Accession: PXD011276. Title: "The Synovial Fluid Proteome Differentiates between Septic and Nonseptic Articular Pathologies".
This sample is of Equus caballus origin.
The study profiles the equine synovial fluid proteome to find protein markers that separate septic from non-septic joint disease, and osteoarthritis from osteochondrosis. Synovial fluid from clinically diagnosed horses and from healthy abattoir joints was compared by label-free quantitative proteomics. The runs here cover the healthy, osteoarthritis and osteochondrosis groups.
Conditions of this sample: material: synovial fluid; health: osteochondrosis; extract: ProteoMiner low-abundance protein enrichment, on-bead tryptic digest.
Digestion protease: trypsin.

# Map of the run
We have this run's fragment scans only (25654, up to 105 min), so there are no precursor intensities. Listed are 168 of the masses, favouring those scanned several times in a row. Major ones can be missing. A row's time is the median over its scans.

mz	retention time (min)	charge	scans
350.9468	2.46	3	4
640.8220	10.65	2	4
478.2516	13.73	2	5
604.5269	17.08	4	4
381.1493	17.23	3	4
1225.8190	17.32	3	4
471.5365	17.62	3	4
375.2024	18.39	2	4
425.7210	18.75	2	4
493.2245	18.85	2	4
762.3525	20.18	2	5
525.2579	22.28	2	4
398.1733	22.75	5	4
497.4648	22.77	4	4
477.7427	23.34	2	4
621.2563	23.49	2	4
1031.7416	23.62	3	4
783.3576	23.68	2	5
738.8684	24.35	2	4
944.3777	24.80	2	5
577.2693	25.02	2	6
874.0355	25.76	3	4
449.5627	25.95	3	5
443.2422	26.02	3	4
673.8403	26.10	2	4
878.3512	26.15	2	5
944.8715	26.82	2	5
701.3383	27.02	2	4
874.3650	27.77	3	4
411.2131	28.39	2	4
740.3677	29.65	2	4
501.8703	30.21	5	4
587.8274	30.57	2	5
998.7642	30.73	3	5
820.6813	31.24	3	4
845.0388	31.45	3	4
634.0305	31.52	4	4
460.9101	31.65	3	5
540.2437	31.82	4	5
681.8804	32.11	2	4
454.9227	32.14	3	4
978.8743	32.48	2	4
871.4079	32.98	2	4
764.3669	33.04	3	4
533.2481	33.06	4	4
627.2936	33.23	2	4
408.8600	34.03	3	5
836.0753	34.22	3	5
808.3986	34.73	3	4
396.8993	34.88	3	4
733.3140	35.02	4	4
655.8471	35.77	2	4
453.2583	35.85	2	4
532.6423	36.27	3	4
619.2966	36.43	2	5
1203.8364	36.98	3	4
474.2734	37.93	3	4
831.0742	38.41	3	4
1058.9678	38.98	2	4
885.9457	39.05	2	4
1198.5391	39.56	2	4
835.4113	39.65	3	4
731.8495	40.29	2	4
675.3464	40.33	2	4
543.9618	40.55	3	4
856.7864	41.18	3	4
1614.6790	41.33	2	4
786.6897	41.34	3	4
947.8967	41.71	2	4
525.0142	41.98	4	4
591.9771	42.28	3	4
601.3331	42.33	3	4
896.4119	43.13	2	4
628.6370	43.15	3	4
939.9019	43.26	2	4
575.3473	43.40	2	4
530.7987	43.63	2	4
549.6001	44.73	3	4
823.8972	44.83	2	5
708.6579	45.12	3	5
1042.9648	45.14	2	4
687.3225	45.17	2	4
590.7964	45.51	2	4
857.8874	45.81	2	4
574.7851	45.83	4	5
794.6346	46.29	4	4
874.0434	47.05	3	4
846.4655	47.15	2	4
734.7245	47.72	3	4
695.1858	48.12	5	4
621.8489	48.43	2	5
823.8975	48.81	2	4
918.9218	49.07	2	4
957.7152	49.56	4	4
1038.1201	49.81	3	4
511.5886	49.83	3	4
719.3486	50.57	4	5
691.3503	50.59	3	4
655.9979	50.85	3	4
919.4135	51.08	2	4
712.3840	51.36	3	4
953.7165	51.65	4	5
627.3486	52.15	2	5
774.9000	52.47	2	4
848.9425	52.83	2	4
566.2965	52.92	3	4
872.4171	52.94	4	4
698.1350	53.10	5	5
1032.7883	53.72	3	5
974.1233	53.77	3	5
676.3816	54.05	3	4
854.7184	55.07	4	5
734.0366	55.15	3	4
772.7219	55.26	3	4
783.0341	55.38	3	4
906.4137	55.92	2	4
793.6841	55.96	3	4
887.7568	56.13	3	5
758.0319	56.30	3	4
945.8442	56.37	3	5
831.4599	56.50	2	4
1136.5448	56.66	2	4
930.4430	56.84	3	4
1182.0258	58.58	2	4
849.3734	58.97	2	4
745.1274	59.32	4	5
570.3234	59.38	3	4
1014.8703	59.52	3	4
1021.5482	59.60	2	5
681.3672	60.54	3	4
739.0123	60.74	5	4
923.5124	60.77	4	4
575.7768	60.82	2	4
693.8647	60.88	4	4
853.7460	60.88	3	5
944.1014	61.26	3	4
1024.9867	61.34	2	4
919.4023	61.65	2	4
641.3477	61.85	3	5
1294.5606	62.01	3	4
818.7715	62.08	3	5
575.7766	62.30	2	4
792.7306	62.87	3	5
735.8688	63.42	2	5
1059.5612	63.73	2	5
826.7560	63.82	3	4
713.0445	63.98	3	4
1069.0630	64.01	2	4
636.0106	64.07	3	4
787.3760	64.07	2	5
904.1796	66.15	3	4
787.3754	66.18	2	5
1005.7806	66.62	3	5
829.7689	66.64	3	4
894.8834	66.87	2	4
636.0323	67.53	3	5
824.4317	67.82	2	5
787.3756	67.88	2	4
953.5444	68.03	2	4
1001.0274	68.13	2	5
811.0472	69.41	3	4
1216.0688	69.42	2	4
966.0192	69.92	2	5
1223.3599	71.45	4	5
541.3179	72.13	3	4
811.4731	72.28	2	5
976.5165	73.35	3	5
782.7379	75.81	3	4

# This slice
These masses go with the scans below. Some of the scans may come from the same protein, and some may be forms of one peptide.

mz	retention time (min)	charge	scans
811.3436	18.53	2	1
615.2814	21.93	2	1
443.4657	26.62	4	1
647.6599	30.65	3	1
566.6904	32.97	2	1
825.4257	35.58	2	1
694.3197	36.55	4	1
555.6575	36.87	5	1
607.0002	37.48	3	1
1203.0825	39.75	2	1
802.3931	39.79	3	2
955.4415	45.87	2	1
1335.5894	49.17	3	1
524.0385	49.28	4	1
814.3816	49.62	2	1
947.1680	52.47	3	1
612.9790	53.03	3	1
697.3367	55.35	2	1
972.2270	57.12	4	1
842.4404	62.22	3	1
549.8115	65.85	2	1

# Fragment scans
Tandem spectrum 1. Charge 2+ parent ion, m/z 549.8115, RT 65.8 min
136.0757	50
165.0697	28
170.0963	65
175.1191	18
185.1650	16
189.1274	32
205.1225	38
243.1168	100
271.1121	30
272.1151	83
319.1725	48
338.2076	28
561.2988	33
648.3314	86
Ions assigned: 175.1191 (y1+ +R); 319.1725 (y3+ +GS); 561.2988 (y5+ +LE); 648.3314 (y6+ +S); 338.2076 (b3+ +[Gln->pyro-Glu]-QLL)
Proposed peptide: [Gln->pyro-Glu]-QLLLSLEGSR, 99%
From: Chondroitin sulfate proteoglycan 4 (CSPG4, F6T201)

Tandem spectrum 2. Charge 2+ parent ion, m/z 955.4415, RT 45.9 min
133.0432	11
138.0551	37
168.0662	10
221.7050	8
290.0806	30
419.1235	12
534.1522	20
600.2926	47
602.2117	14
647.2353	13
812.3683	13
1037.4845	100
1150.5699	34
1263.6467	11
Ions assigned: 600.2926 (y5+); 812.3683 (y7+ +PD); 1037.4845 (y9+ +PQ); 1150.5699 (y10+ +L); 1263.6467 (y11+ +L); 290.0806 (b2+ +C[Carbamidomethyl]E); 419.1235 (b3+ +E); 534.1522 (b4+ +D); 647.2353 (b5+ +L); 133.0432 (a1+)
Proposed peptide: C[Carbamidomethyl]EEDLLLPQPDC[Carbamidomethyl]PAPR, 99%
From: CCN family member 3 (CCN3, A0A9L0RFQ0)

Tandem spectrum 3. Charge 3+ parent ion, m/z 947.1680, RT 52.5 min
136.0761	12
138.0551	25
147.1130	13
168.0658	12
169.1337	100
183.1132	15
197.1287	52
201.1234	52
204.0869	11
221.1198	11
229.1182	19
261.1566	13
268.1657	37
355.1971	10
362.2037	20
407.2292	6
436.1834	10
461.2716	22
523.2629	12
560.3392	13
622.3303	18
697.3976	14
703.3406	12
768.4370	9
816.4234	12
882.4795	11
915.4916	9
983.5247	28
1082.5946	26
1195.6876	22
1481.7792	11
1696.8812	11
Ions assigned: 147.1130 (y1+ +K); 261.1566 (y2+ +N); 362.2037 (y3+ +T); 461.2716 (y4+ +V); 560.3392 (y5+ +V); 697.3976 (y6+ +H); 768.4370 (y7+ +A); 882.4795 (y8+ +N); 983.5247 (y9+ +T); 1082.5946 (y10+ +V); 1195.6876 (y11+ +I); 1696.8812 (y16+); 229.1182 (b2+ +EV); 407.2292 (b4-H2O+); 201.1234 (a2+); 169.1337 (int. VP-CO); 197.1287 (int. VP); 268.1657 (int. PVA); 355.1971 (int. PVAS)
Proposed peptide: EVPVASGSGFIVSEDGLIVTNAHVVTNK, 90%
From: Serine protease HTRA1 (HTRA1, A0A9L0RVJ3)

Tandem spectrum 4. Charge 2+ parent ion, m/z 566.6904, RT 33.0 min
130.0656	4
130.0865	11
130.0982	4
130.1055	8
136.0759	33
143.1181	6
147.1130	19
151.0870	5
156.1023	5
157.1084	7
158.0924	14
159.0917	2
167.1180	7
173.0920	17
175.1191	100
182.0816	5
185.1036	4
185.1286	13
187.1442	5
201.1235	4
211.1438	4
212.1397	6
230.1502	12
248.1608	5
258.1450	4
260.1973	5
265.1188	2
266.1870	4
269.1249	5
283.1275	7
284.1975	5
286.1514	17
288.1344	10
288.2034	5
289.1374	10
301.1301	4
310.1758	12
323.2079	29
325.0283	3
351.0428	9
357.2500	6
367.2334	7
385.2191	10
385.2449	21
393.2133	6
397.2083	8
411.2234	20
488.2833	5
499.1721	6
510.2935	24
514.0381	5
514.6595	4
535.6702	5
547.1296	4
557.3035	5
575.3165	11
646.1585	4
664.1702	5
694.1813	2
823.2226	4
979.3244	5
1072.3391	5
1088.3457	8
Ions assigned: none
Proposed peptide: no reliable match

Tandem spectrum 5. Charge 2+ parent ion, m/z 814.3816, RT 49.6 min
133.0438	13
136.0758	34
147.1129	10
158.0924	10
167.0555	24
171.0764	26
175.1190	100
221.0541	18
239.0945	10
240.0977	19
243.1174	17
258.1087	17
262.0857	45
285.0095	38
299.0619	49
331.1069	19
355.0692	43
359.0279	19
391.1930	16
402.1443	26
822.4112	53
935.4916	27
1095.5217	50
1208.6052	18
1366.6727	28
Ions assigned: 175.1190 (y1+ +R); 391.1930 (y3+ +TD); 822.4112 (y7+); 935.4916 (y8+ +L); 1095.5217 (y9+ +C[Carbamidomethyl]); 1208.6052 (y10+ +L); 1366.6727 (y12+ +SA); 262.0857 (b2+ +TC[Carbamidomethyl]); 158.0924 (y1-NH3+); 331.1069 (b3-H2O+); 402.1443 (b4-H2O+); 133.0438 (immonium C(cam))
Proposed peptide: TC[Carbamidomethyl]SALC[Carbamidomethyl]LGQVFTDR, 99%
From: Complement C1s subcomponent (MASP2, F6YAM5)

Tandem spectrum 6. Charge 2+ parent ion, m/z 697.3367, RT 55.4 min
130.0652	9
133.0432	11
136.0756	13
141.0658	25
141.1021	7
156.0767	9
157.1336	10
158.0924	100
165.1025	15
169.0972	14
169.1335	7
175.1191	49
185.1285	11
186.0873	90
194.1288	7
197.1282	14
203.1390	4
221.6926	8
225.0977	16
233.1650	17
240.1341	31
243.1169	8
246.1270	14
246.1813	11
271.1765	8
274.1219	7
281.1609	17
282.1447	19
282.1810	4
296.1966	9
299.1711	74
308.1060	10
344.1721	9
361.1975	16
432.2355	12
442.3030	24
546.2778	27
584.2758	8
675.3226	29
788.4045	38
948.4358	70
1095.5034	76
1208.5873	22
Ions assigned: 175.1191 (y1+ +R); 361.1975 (y2+ +W); 432.2355 (y3+ +A); 546.2778 (y4+ +N); 675.3226 (y5+ +E); 788.4045 (y6+ +L); 948.4358 (y7+ +C[Carbamidomethyl]); 1095.5034 (y8+ +F); 1208.5873 (y9+ +L); 186.0873 (b2+ +NA); 299.1711 (b3+ +L); 344.1721 (y2-NH3+); 281.1609 (b3-H2O+); 282.1447 (b3-NH3+); 158.0924 (a2+); 271.1765 (a3+); 157.1336 (int. AL-CO); 185.1285 (int. AL); 246.1270 (int. C[Carbamidomethyl]L-CO); 274.1219 (int. C[Carbamidomethyl]L); 308.1060 (int. FC[Carbamidomethyl]); 133.0432 (immonium C(cam))
Proposed peptide: NALFC[Carbamidomethyl]LENAWR, 99%
From: Pregnancy zone protein (LOC100061763, F6REX3)

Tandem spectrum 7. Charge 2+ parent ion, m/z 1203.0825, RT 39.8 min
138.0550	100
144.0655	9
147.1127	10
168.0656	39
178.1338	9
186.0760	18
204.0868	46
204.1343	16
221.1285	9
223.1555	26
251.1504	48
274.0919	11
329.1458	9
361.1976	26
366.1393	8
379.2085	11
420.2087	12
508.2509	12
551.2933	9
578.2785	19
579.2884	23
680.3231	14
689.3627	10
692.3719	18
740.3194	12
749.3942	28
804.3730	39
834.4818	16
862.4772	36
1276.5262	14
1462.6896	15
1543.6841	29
Ions assigned: 147.1127 (y1+ +K); 204.1343 (y2+ +G); 420.2087 (y4+ +SE); 578.2785 (y6+ +GT); 804.3730 (y8+ +PE); 1276.5262 (y13+); 1543.6841 (y16+ +PAV); 251.1504 (b2+ +HL); 379.2085 (b3+ +Q); 508.2509 (b4+ +E); 579.2884 (b5+ +A); 692.3719 (b6+ +L); 749.3942 (b7+ +G); 862.4772 (b8+ +L); 361.1976 (b3-H2O+); 223.1555 (a2+); 551.2933 (a5+); 834.4818 (a8+); 329.1458 (int. QEA)
Proposed peptide: HLQEALGLPAVGGDENPEGTSEGK, 99%
From: C-type lectin domain family 11 member A (CLEC11A, A0A9L0TE40)

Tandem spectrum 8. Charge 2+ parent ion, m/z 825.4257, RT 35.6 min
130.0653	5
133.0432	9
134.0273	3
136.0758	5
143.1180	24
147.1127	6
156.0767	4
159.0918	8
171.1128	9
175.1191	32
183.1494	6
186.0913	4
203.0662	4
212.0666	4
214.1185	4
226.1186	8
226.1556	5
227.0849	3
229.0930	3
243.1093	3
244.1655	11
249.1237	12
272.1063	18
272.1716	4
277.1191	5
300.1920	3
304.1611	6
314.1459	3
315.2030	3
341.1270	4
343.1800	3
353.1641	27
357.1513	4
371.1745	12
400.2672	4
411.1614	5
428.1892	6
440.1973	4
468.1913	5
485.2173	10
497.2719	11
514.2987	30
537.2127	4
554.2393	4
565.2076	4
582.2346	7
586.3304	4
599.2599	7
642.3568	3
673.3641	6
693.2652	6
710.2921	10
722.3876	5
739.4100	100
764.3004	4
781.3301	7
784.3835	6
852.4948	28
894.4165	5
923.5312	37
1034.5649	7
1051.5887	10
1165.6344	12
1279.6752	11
Ions assigned: 175.1191 (y1+ +R); 304.1611 (y2+ +E); 514.2987 (y4+ +PI); 642.3568 (y5+ +Q); 739.4100 (y6+ +P); 852.4948 (y7+ +L); 923.5312 (y8+ +A); 1051.5887 (y9+ +Q); 1165.6344 (y10+ +N); 1279.6752 (y11+ +N); 272.1063 (b2+ +C[Pyro-carbamidomethyl]K); 371.1745 (b3+ +V); 485.2173 (b4+ +N); 599.2599 (b5+ +N); 497.2719 (y4-NH3+); 722.3876 (y6-NH3+); 1034.5649 (y9-NH3+); 353.1641 (b3-H2O+); 468.1913 (b4-NH3+); 582.2346 (b5-NH3+); 710.2921 (b6-NH3+); 781.3301 (b7-NH3+); 894.4165 (b8-NH3+); 343.1800 (a3+); 214.1185 (int. VN); 226.1186 (int. PQ); 229.0930 (int. NN); 243.1093 (int. NQ); 314.1459 (int. NQA); 357.1513 (int. NNQ); 428.1892 (int. NNQA)
Proposed peptide: C[Pyro-carbamidomethyl]KVNNQALPQPIER, 75%
From: Immunoglobulin heavy constant mu (IGHM, A0A3Q2I9S7), if the peptide is right

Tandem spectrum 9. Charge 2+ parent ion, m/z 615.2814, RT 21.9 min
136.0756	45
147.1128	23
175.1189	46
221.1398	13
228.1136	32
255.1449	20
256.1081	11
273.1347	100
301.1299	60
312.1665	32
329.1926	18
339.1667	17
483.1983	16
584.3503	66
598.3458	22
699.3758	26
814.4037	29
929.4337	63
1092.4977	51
Ions assigned: 175.1189 (y1+ +R); 329.1926 (y3+ +GP); 584.3503 (y6+ +AAI); 699.3758 (y7+ +D); 814.4037 (y8+ +D); 929.4337 (y9+ +D); 1092.4977 (y10+ +Y); 301.1299 (b2+ +HY); 255.1449 (y2-NH3+); 312.1665 (y3-NH3+); 273.1347 (a2+); 136.0756 (immonium Y)
Proposed peptide: HYDDDAAIGPR, 75%

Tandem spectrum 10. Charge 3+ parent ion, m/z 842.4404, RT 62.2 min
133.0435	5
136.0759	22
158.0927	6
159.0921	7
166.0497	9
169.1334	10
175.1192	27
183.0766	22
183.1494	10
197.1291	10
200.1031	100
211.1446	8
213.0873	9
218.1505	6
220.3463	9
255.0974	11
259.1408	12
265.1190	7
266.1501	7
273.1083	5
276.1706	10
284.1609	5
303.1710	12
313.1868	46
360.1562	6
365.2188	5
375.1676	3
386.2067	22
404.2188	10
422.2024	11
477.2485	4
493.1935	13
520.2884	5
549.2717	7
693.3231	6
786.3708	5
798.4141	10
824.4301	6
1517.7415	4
Ions assigned: none
Proposed peptide: unidentified

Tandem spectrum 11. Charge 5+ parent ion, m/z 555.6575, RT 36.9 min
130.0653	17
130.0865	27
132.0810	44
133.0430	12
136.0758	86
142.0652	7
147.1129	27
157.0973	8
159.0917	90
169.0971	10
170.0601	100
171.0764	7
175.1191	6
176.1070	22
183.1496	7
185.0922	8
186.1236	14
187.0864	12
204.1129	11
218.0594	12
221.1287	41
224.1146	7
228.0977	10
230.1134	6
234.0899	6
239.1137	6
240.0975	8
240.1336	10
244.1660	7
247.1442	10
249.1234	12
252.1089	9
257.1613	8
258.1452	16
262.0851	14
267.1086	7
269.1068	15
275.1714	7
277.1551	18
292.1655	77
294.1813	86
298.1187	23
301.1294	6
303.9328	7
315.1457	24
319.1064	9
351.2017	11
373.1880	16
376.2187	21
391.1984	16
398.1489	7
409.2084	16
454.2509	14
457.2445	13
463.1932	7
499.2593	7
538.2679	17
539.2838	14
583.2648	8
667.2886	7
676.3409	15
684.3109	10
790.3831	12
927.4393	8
Ions assigned: 147.1129 (y1+ +K); 275.1714 (y2+ +Q); 376.2187 (y3+ +T); 539.2838 (y4+ +Y); 676.3409 (y5+ +H); 790.3831 (y6+ +N); 927.4393 (y7+ +H); 315.1457 (b2+ +WQ); 130.0865 (y1-NH3+); 257.1613 (y2-H2O+); 258.1452 (y2-NH3+); 298.1187 (b2-NH3+); 583.2648 (b5-H2O+); 684.3109 (b6-H2O+); 319.1064 (int. TC[Carbamidomethyl]G); 398.1489 (int. MHE); 133.0430 (immonium C(cam)); 136.0758 (immonium Y); 159.0917 (immonium W)
Proposed peptide: WQQGTTFTC[Carbamidomethyl]GVMHEALHNHYTQK, 90%
From: a variant or close relative of Immunoglobulin heavy constant mu (IGHM, A0A3Q2I9S7)

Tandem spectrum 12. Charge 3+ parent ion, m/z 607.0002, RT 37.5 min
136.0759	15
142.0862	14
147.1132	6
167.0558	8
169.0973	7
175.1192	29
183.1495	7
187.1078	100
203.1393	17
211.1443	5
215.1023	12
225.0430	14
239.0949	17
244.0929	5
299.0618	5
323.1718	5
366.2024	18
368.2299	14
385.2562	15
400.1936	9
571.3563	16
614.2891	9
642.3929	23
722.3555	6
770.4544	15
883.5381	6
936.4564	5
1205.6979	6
Ions assigned: 175.1192 (y1+ +R); 385.2562 (y3+ +PL); 571.3563 (y5+ +SV); 642.3929 (y6+ +A); 770.4544 (y7+ +Q); 883.5381 (y8+ +L); 1205.6979 (y11+ +PPQ); 215.1023 (b2+ +DV); 614.2891 (b5+ +NER); 936.4564 (b8+ +PPQ); 368.2299 (y3-NH3+); 187.1078 (a2+); 183.1495 (int. PL-CO); 211.1443 (int. PL); 244.0929 (int. NE); 323.1718 (int. PPQ); 400.1936 (int. NER)
Proposed peptide: DVNERPPQLQASVPLR, 99%
From: Chondroitin sulfate proteoglycan 4 (CSPG4, F6T201)

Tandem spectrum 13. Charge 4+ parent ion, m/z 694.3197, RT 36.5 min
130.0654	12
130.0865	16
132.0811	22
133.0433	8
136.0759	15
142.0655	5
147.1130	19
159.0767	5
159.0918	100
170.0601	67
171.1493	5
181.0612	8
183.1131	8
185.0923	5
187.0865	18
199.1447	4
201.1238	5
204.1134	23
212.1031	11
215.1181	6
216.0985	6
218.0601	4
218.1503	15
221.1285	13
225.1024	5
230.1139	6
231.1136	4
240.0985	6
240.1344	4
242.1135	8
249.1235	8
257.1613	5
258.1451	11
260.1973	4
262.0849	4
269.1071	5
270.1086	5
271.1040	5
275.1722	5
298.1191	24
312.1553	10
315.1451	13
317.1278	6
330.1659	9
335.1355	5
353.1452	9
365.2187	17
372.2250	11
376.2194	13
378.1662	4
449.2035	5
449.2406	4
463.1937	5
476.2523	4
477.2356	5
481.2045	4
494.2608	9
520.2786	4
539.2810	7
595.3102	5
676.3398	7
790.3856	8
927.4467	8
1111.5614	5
Same neutral mass as scan 11, at another charge and at about the same time. The peaks in common include scan 11's b2+, y1+, y2+, y3+, y4+, y5+, y6+ and y7+.
Ions assigned: 147.1130 (y1+ +K); 275.1722 (y2+ +Q); 376.2194 (y3+ +T); 539.2810 (y4+ +Y); 676.3398 (y5+ +H); 790.3856 (y6+ +N); 927.4467 (y7+ +H); 1111.5614 (y9+ +AL); 315.1451 (b2+ +WQ); 130.0865 (y1-NH3+); 257.1613 (y2-H2O+); 258.1451 (y2-NH3+); 330.1659 (y5-NH3++); 298.1191 (b2-NH3+); 317.1278 (int. C[Carbamidomethyl]GV); 133.0433 (immonium C(cam)); 136.0759 (immonium Y); 159.0918 (immonium W)
Proposed peptide: WQQGTTFTC[Carbamidomethyl]GVMHEALHNHYTQK, 90%
From: a variant or close relative of Immunoglobulin heavy constant mu (IGHM, A0A3Q2I9S7)

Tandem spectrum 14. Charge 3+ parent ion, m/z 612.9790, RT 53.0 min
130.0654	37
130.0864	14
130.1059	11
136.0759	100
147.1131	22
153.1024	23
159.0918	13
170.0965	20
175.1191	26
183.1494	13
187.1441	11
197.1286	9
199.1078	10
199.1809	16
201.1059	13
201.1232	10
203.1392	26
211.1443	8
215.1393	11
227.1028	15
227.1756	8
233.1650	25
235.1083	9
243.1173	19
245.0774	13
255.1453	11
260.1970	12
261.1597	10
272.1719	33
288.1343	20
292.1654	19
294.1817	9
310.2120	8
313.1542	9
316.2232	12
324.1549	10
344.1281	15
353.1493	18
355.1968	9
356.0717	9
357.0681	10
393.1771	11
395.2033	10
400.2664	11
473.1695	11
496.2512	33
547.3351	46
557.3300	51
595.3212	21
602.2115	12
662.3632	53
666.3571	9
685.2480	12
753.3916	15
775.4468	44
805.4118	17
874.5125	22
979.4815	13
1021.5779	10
Ions assigned: 175.1191 (y1+ +R); 272.1719 (y2+ +P); 400.2664 (y3+ +K); 547.3351 (y4+ +F); 662.3632 (y5+ +D); 775.4468 (y6+ +I); 874.5125 (y7+ +V); 1021.5779 (y8+ +F); 211.1443 (b2+ +LP); 255.1453 (y2-NH3+); 183.1494 (a2+); 344.1281 (int. PMD); 473.1695 (int. PMDE); 602.2115 (int. PMDEE)
Proposed peptide: LPMDEETFVIDFKPR, 99%
From: Precursor peptide (Q28390)

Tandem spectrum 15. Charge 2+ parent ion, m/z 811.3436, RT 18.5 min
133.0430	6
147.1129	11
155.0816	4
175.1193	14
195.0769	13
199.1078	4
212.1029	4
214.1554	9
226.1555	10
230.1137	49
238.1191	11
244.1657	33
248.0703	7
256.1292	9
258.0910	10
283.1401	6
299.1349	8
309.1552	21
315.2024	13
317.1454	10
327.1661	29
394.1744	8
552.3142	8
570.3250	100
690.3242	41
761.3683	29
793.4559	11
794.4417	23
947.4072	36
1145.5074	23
Ions assigned: 147.1129 (y1+ +K); 394.1744 (y3+ +C[Carbamidomethyl]S); 690.3242 (y6+ +PAQ); 947.4072 (y8+ +PC[Carbamidomethyl]); 1145.5074 (y10+ +PT); 230.1137 (b2+ +TQ); 317.1454 (b3+ +S); 212.1029 (b2-H2O+); 299.1349 (b3-H2O+); 133.0430 (immonium C(cam))
Proposed peptide: TQSC[Carbamidomethyl]PTPC[Carbamidomethyl]PAQC[Carbamidomethyl]SK, 99%
From: CCN family member 3 (CCN3, A0A9L0RFQ0)

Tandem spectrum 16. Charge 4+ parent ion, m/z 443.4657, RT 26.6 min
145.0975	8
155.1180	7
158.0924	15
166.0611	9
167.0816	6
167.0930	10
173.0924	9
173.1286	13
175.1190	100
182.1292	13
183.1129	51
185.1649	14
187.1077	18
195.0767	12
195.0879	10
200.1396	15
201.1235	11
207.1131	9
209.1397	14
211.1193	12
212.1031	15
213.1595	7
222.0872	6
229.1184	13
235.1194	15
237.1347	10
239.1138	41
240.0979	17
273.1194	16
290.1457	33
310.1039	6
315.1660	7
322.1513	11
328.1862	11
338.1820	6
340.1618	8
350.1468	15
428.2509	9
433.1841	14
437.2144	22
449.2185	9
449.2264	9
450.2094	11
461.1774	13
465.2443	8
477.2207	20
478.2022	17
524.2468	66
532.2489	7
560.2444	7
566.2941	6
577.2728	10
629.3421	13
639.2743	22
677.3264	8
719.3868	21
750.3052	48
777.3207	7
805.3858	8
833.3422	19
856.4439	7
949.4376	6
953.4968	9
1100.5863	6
Ions assigned: 175.1190 (y1+ +R); 290.1457 (y2+ +D); 437.2144 (y3+ +F); 524.2468 (y4+ +S); 639.2743 (y5+ +D); 158.0924 (y1-NH3+); 273.1194 (y2-NH3+)
Proposed peptide: APVPTGEVYFADSFDR, 90%
From: Calnexin (CANX, F6SPH9)

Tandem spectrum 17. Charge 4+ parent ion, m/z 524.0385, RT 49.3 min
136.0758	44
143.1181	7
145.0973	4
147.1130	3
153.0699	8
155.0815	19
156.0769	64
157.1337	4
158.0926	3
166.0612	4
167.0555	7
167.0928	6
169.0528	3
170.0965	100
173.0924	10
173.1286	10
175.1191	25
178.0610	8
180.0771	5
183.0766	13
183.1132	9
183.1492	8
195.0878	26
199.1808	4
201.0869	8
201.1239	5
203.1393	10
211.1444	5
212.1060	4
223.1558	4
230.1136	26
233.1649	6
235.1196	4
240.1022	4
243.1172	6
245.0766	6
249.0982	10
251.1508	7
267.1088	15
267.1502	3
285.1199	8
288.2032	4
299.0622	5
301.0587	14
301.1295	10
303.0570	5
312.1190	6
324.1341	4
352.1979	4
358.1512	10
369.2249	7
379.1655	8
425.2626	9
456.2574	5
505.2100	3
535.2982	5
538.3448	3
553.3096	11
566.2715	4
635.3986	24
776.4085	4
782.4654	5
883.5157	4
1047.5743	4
Ions assigned: 175.1191 (y1+ +R); 288.2032 (y2+ +I); 425.2626 (y3+ +H); 538.3448 (y4+ +I); 635.3986 (y5+ +P); 782.4654 (y6+ +F); 883.5157 (y7+ +T); 201.1239 (b2+ +VT); 158.0926 (y1-NH3+); 183.1132 (b2-H2O+); 173.1286 (a2+); 566.2715 (int. PPHFS); 136.0758 (immonium Y)
Proposed peptide: VTAPPHFSPLYTFPIHIR, 99%
From: Chondroitin sulfate proteoglycan 4 (CSPG4, F6T201)

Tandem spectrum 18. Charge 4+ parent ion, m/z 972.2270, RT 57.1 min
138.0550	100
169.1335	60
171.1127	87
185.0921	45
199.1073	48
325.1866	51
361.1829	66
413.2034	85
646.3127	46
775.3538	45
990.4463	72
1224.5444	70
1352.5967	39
Ions assigned: 361.1829 (y3+ +EGR); 646.3127 (y6+ +AVD); 775.3538 (y7+ +E); 990.4463 (y9+ +SQ); 1224.5444 (y11+ +SF); 1352.5967 (y12+ +Q); 199.1073 (b2+ +TP); 171.1127 (a2+); 185.0921 (int. PS); 325.1866 (int. PVQ); 413.2034 (int. PSLD)
Proposed peptide: TPPSAGYLVTLSHGTTAAEAPSLDPVQSFSQEAVDEGR, 60%
From: Chondroitin sulfate proteoglycan 4 (CSPG4, F6T201), if the peptide is right

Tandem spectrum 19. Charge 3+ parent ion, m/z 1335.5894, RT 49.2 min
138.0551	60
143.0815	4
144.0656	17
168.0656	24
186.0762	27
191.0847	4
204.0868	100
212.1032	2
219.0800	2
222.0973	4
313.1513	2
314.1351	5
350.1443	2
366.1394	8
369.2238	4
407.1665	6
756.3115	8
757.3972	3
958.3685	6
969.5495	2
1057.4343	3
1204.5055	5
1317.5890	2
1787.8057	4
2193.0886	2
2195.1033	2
Ions assigned: 350.1443 (y5++); 756.3115 (y6+ +G); 958.3685 (y8+ +SD); 1057.4343 (y9+ +V); 1204.5055 (y10+ +F); 1317.5890 (y11+ +I); 1787.8057 (y16+); 219.0800 (b2+ +SM); 191.0847 (a2+)
Proposed peptide: SMQPGSDQNHFC[Carbamidomethyl]QPTDVAVDPNTGTIFVSDGYC[Carbamidomethyl]NSR at M+3, 55%
From: Precursor peptide (Q28390), if the peptide is right

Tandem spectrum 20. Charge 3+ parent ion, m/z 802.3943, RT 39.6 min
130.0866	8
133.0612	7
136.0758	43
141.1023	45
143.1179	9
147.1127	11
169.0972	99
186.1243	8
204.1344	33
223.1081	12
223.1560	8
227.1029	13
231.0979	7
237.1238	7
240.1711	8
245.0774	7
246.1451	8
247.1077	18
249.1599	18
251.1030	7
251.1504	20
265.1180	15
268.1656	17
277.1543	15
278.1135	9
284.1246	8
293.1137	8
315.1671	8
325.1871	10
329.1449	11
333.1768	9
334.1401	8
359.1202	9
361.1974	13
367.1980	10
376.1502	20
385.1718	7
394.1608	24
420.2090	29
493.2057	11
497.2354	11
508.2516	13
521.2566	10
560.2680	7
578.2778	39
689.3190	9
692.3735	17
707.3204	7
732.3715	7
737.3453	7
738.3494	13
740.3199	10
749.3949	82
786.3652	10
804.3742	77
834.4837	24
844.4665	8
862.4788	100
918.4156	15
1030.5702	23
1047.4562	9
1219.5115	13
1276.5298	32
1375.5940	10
The same neutral mass as scan 7, at another charge and at about the same time. The peaks in common include scan 7's b7+, b8+, y1+, y2+, y4+, y6+, y8+ and y13+.
Ions assigned: 147.1127 (y1+ +K); 204.1344 (y2+ +G); 333.1768 (y3+ +E); 420.2090 (y4+ +S); 521.2566 (y5+ +T); 578.2778 (y6+ +G); 707.3204 (y7+ +E); 804.3742 (y8+ +P); 918.4156 (y9+ +N); 1047.4562 (y10+ +E); 1219.5115 (y12+ +GD); 1276.5298 (y13+ +G); 1375.5940 (y14+ +V); 251.1504 (b2+ +HL); 508.2516 (b4+ +QE); 692.3735 (b6+ +AL); 749.3949 (b7+ +G); 862.4788 (b8+ +L); 1030.5702 (b10+ +PA); 130.0866 (y1-NH3+); 186.1243 (y2-H2O+); 315.1671 (y3-H2O+); 560.2680 (y6-H2O+); 786.3652 (y8-H2O+); 361.1974 (b3-H2O+); 732.3715 (b7-NH3+); 844.4665 (b8-H2O+); 223.1560 (a2+); 834.4837 (a8+); 141.1023 (int. PA-CO); 169.0972 (int. PA); 227.1029 (int. PE); 245.0774 (int. DE); 268.1656 (int. GLP); 284.1246 (int. PEG); 325.1871 (int. PAVG); 329.1449 (int. QEA); 359.1202 (int. DEN); 385.1718 (int. PEGT); 497.2354 (int. PAVGGD)
Proposed peptide: HLQEALGLPAVGGDENPEGTSEGK, 99%
From: C-type lectin domain family 11 member A (CLEC11A, A0A9L0TE40)

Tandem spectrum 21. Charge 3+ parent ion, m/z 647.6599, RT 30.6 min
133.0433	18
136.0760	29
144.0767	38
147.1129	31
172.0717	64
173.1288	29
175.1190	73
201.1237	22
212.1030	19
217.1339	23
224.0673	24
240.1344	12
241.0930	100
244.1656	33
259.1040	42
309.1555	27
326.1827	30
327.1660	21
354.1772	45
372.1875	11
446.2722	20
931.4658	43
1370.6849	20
Ions assigned: 175.1190 (y1+ +R); 446.2722 (y4+ +ALS); 931.4658 (y8+); 1370.6849 (y12+); 172.0717 (b2+ +[Carbamidomethyl]-GG); 259.1040 (b3+ +S); 372.1875 (b4+ +L); 241.0930 (b3-H2O+); 354.1772 (b4-H2O+); 144.0767 (a2+); 173.1288 (int. SL-CO); 201.1237 (int. SL)
Proposed peptide: [Carbamidomethyl]-GGSLAQPADRPQMEALSR, 40%
From: C-type lectin domain family 11 member A (CLEC11A, A0A9L0TE40), if the peptide is right

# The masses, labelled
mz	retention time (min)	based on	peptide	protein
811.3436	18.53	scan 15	TQSC[Carbamidomethyl]PTPC[Carbamidomethyl]PAQC[Carbamidomethyl]SK	CCN3
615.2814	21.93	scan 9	HYDDDAAIGPR (uncertain)	-
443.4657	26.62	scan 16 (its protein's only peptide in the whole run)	APVPTGEVYFADSFDR	CANX (rests on one peptide)
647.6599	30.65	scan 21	[Carbamidomethyl]-GGSLAQPADRPQMEALSR (only a guess)	CLEC11A, if the peptide is right
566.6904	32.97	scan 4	unlabelled	-
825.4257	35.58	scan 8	C[Pyro-carbamidomethyl]KVNNQALPQPIER (uncertain)	IGHM, if the peptide is right
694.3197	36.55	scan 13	WQQGTTFTC[Carbamidomethyl]GVMHEALHNHYTQK	a variant or close relative of IGHM
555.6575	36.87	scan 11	WQQGTTFTC[Carbamidomethyl]GVMHEALHNHYTQK	a variant or close relative of IGHM
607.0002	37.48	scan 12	DVNERPPQLQASVPLR	CSPG4
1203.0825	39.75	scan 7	HLQEALGLPAVGGDENPEGTSEGK	CLEC11A
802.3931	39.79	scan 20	HLQEALGLPAVGGDENPEGTSEGK	CLEC11A
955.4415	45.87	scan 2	C[Carbamidomethyl]EEDLLLPQPDC[Carbamidomethyl]PAPR	CCN3
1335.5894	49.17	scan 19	SMQPGSDQNHFC[Carbamidomethyl]QPTDVAVDPNTGTIFVSDGYC[Carbamidomethyl]NSR at M+3 (uncertain)	Precursor peptide (Q28390), if the peptide is right
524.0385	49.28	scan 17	VTAPPHFSPLYTFPIHIR	CSPG4
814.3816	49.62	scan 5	TC[Carbamidomethyl]SALC[Carbamidomethyl]LGQVFTDR	MASP2
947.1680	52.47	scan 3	EVPVASGSGFIVSEDGLIVTNAHVVTNK	HTRA1
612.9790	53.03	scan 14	LPMDEETFVIDFKPR	Precursor peptide (Q28390)
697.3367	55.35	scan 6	NALFC[Carbamidomethyl]LENAWR	Pregnancy zone protein (F6REX3)
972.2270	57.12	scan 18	TPPSAGYLVTLSHGTTAAEAPSLDPVQSFSQEAVDEGR (uncertain)	CSPG4, if the peptide is right
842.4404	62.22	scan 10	unlabelled	-
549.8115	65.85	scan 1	[Gln->pyro-Glu]-QLLLSLEGSR	CSPG4

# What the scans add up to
- Scans 1, 12 and 17: 3 peptides of Chondroitin sulfate proteoglycan 4 (CSPG4, F6T201). These scans cover residues 882-899, 1584-1593 and 1832-1847 of its 2326 residues. Scan 18 may belong here too.
- Scans 2 and 15: 2 peptides of CCN family member 3 (CCN3, A0A9L0RFQ0). These scans cover residues 32-45 and 144-159 of its 358 residues.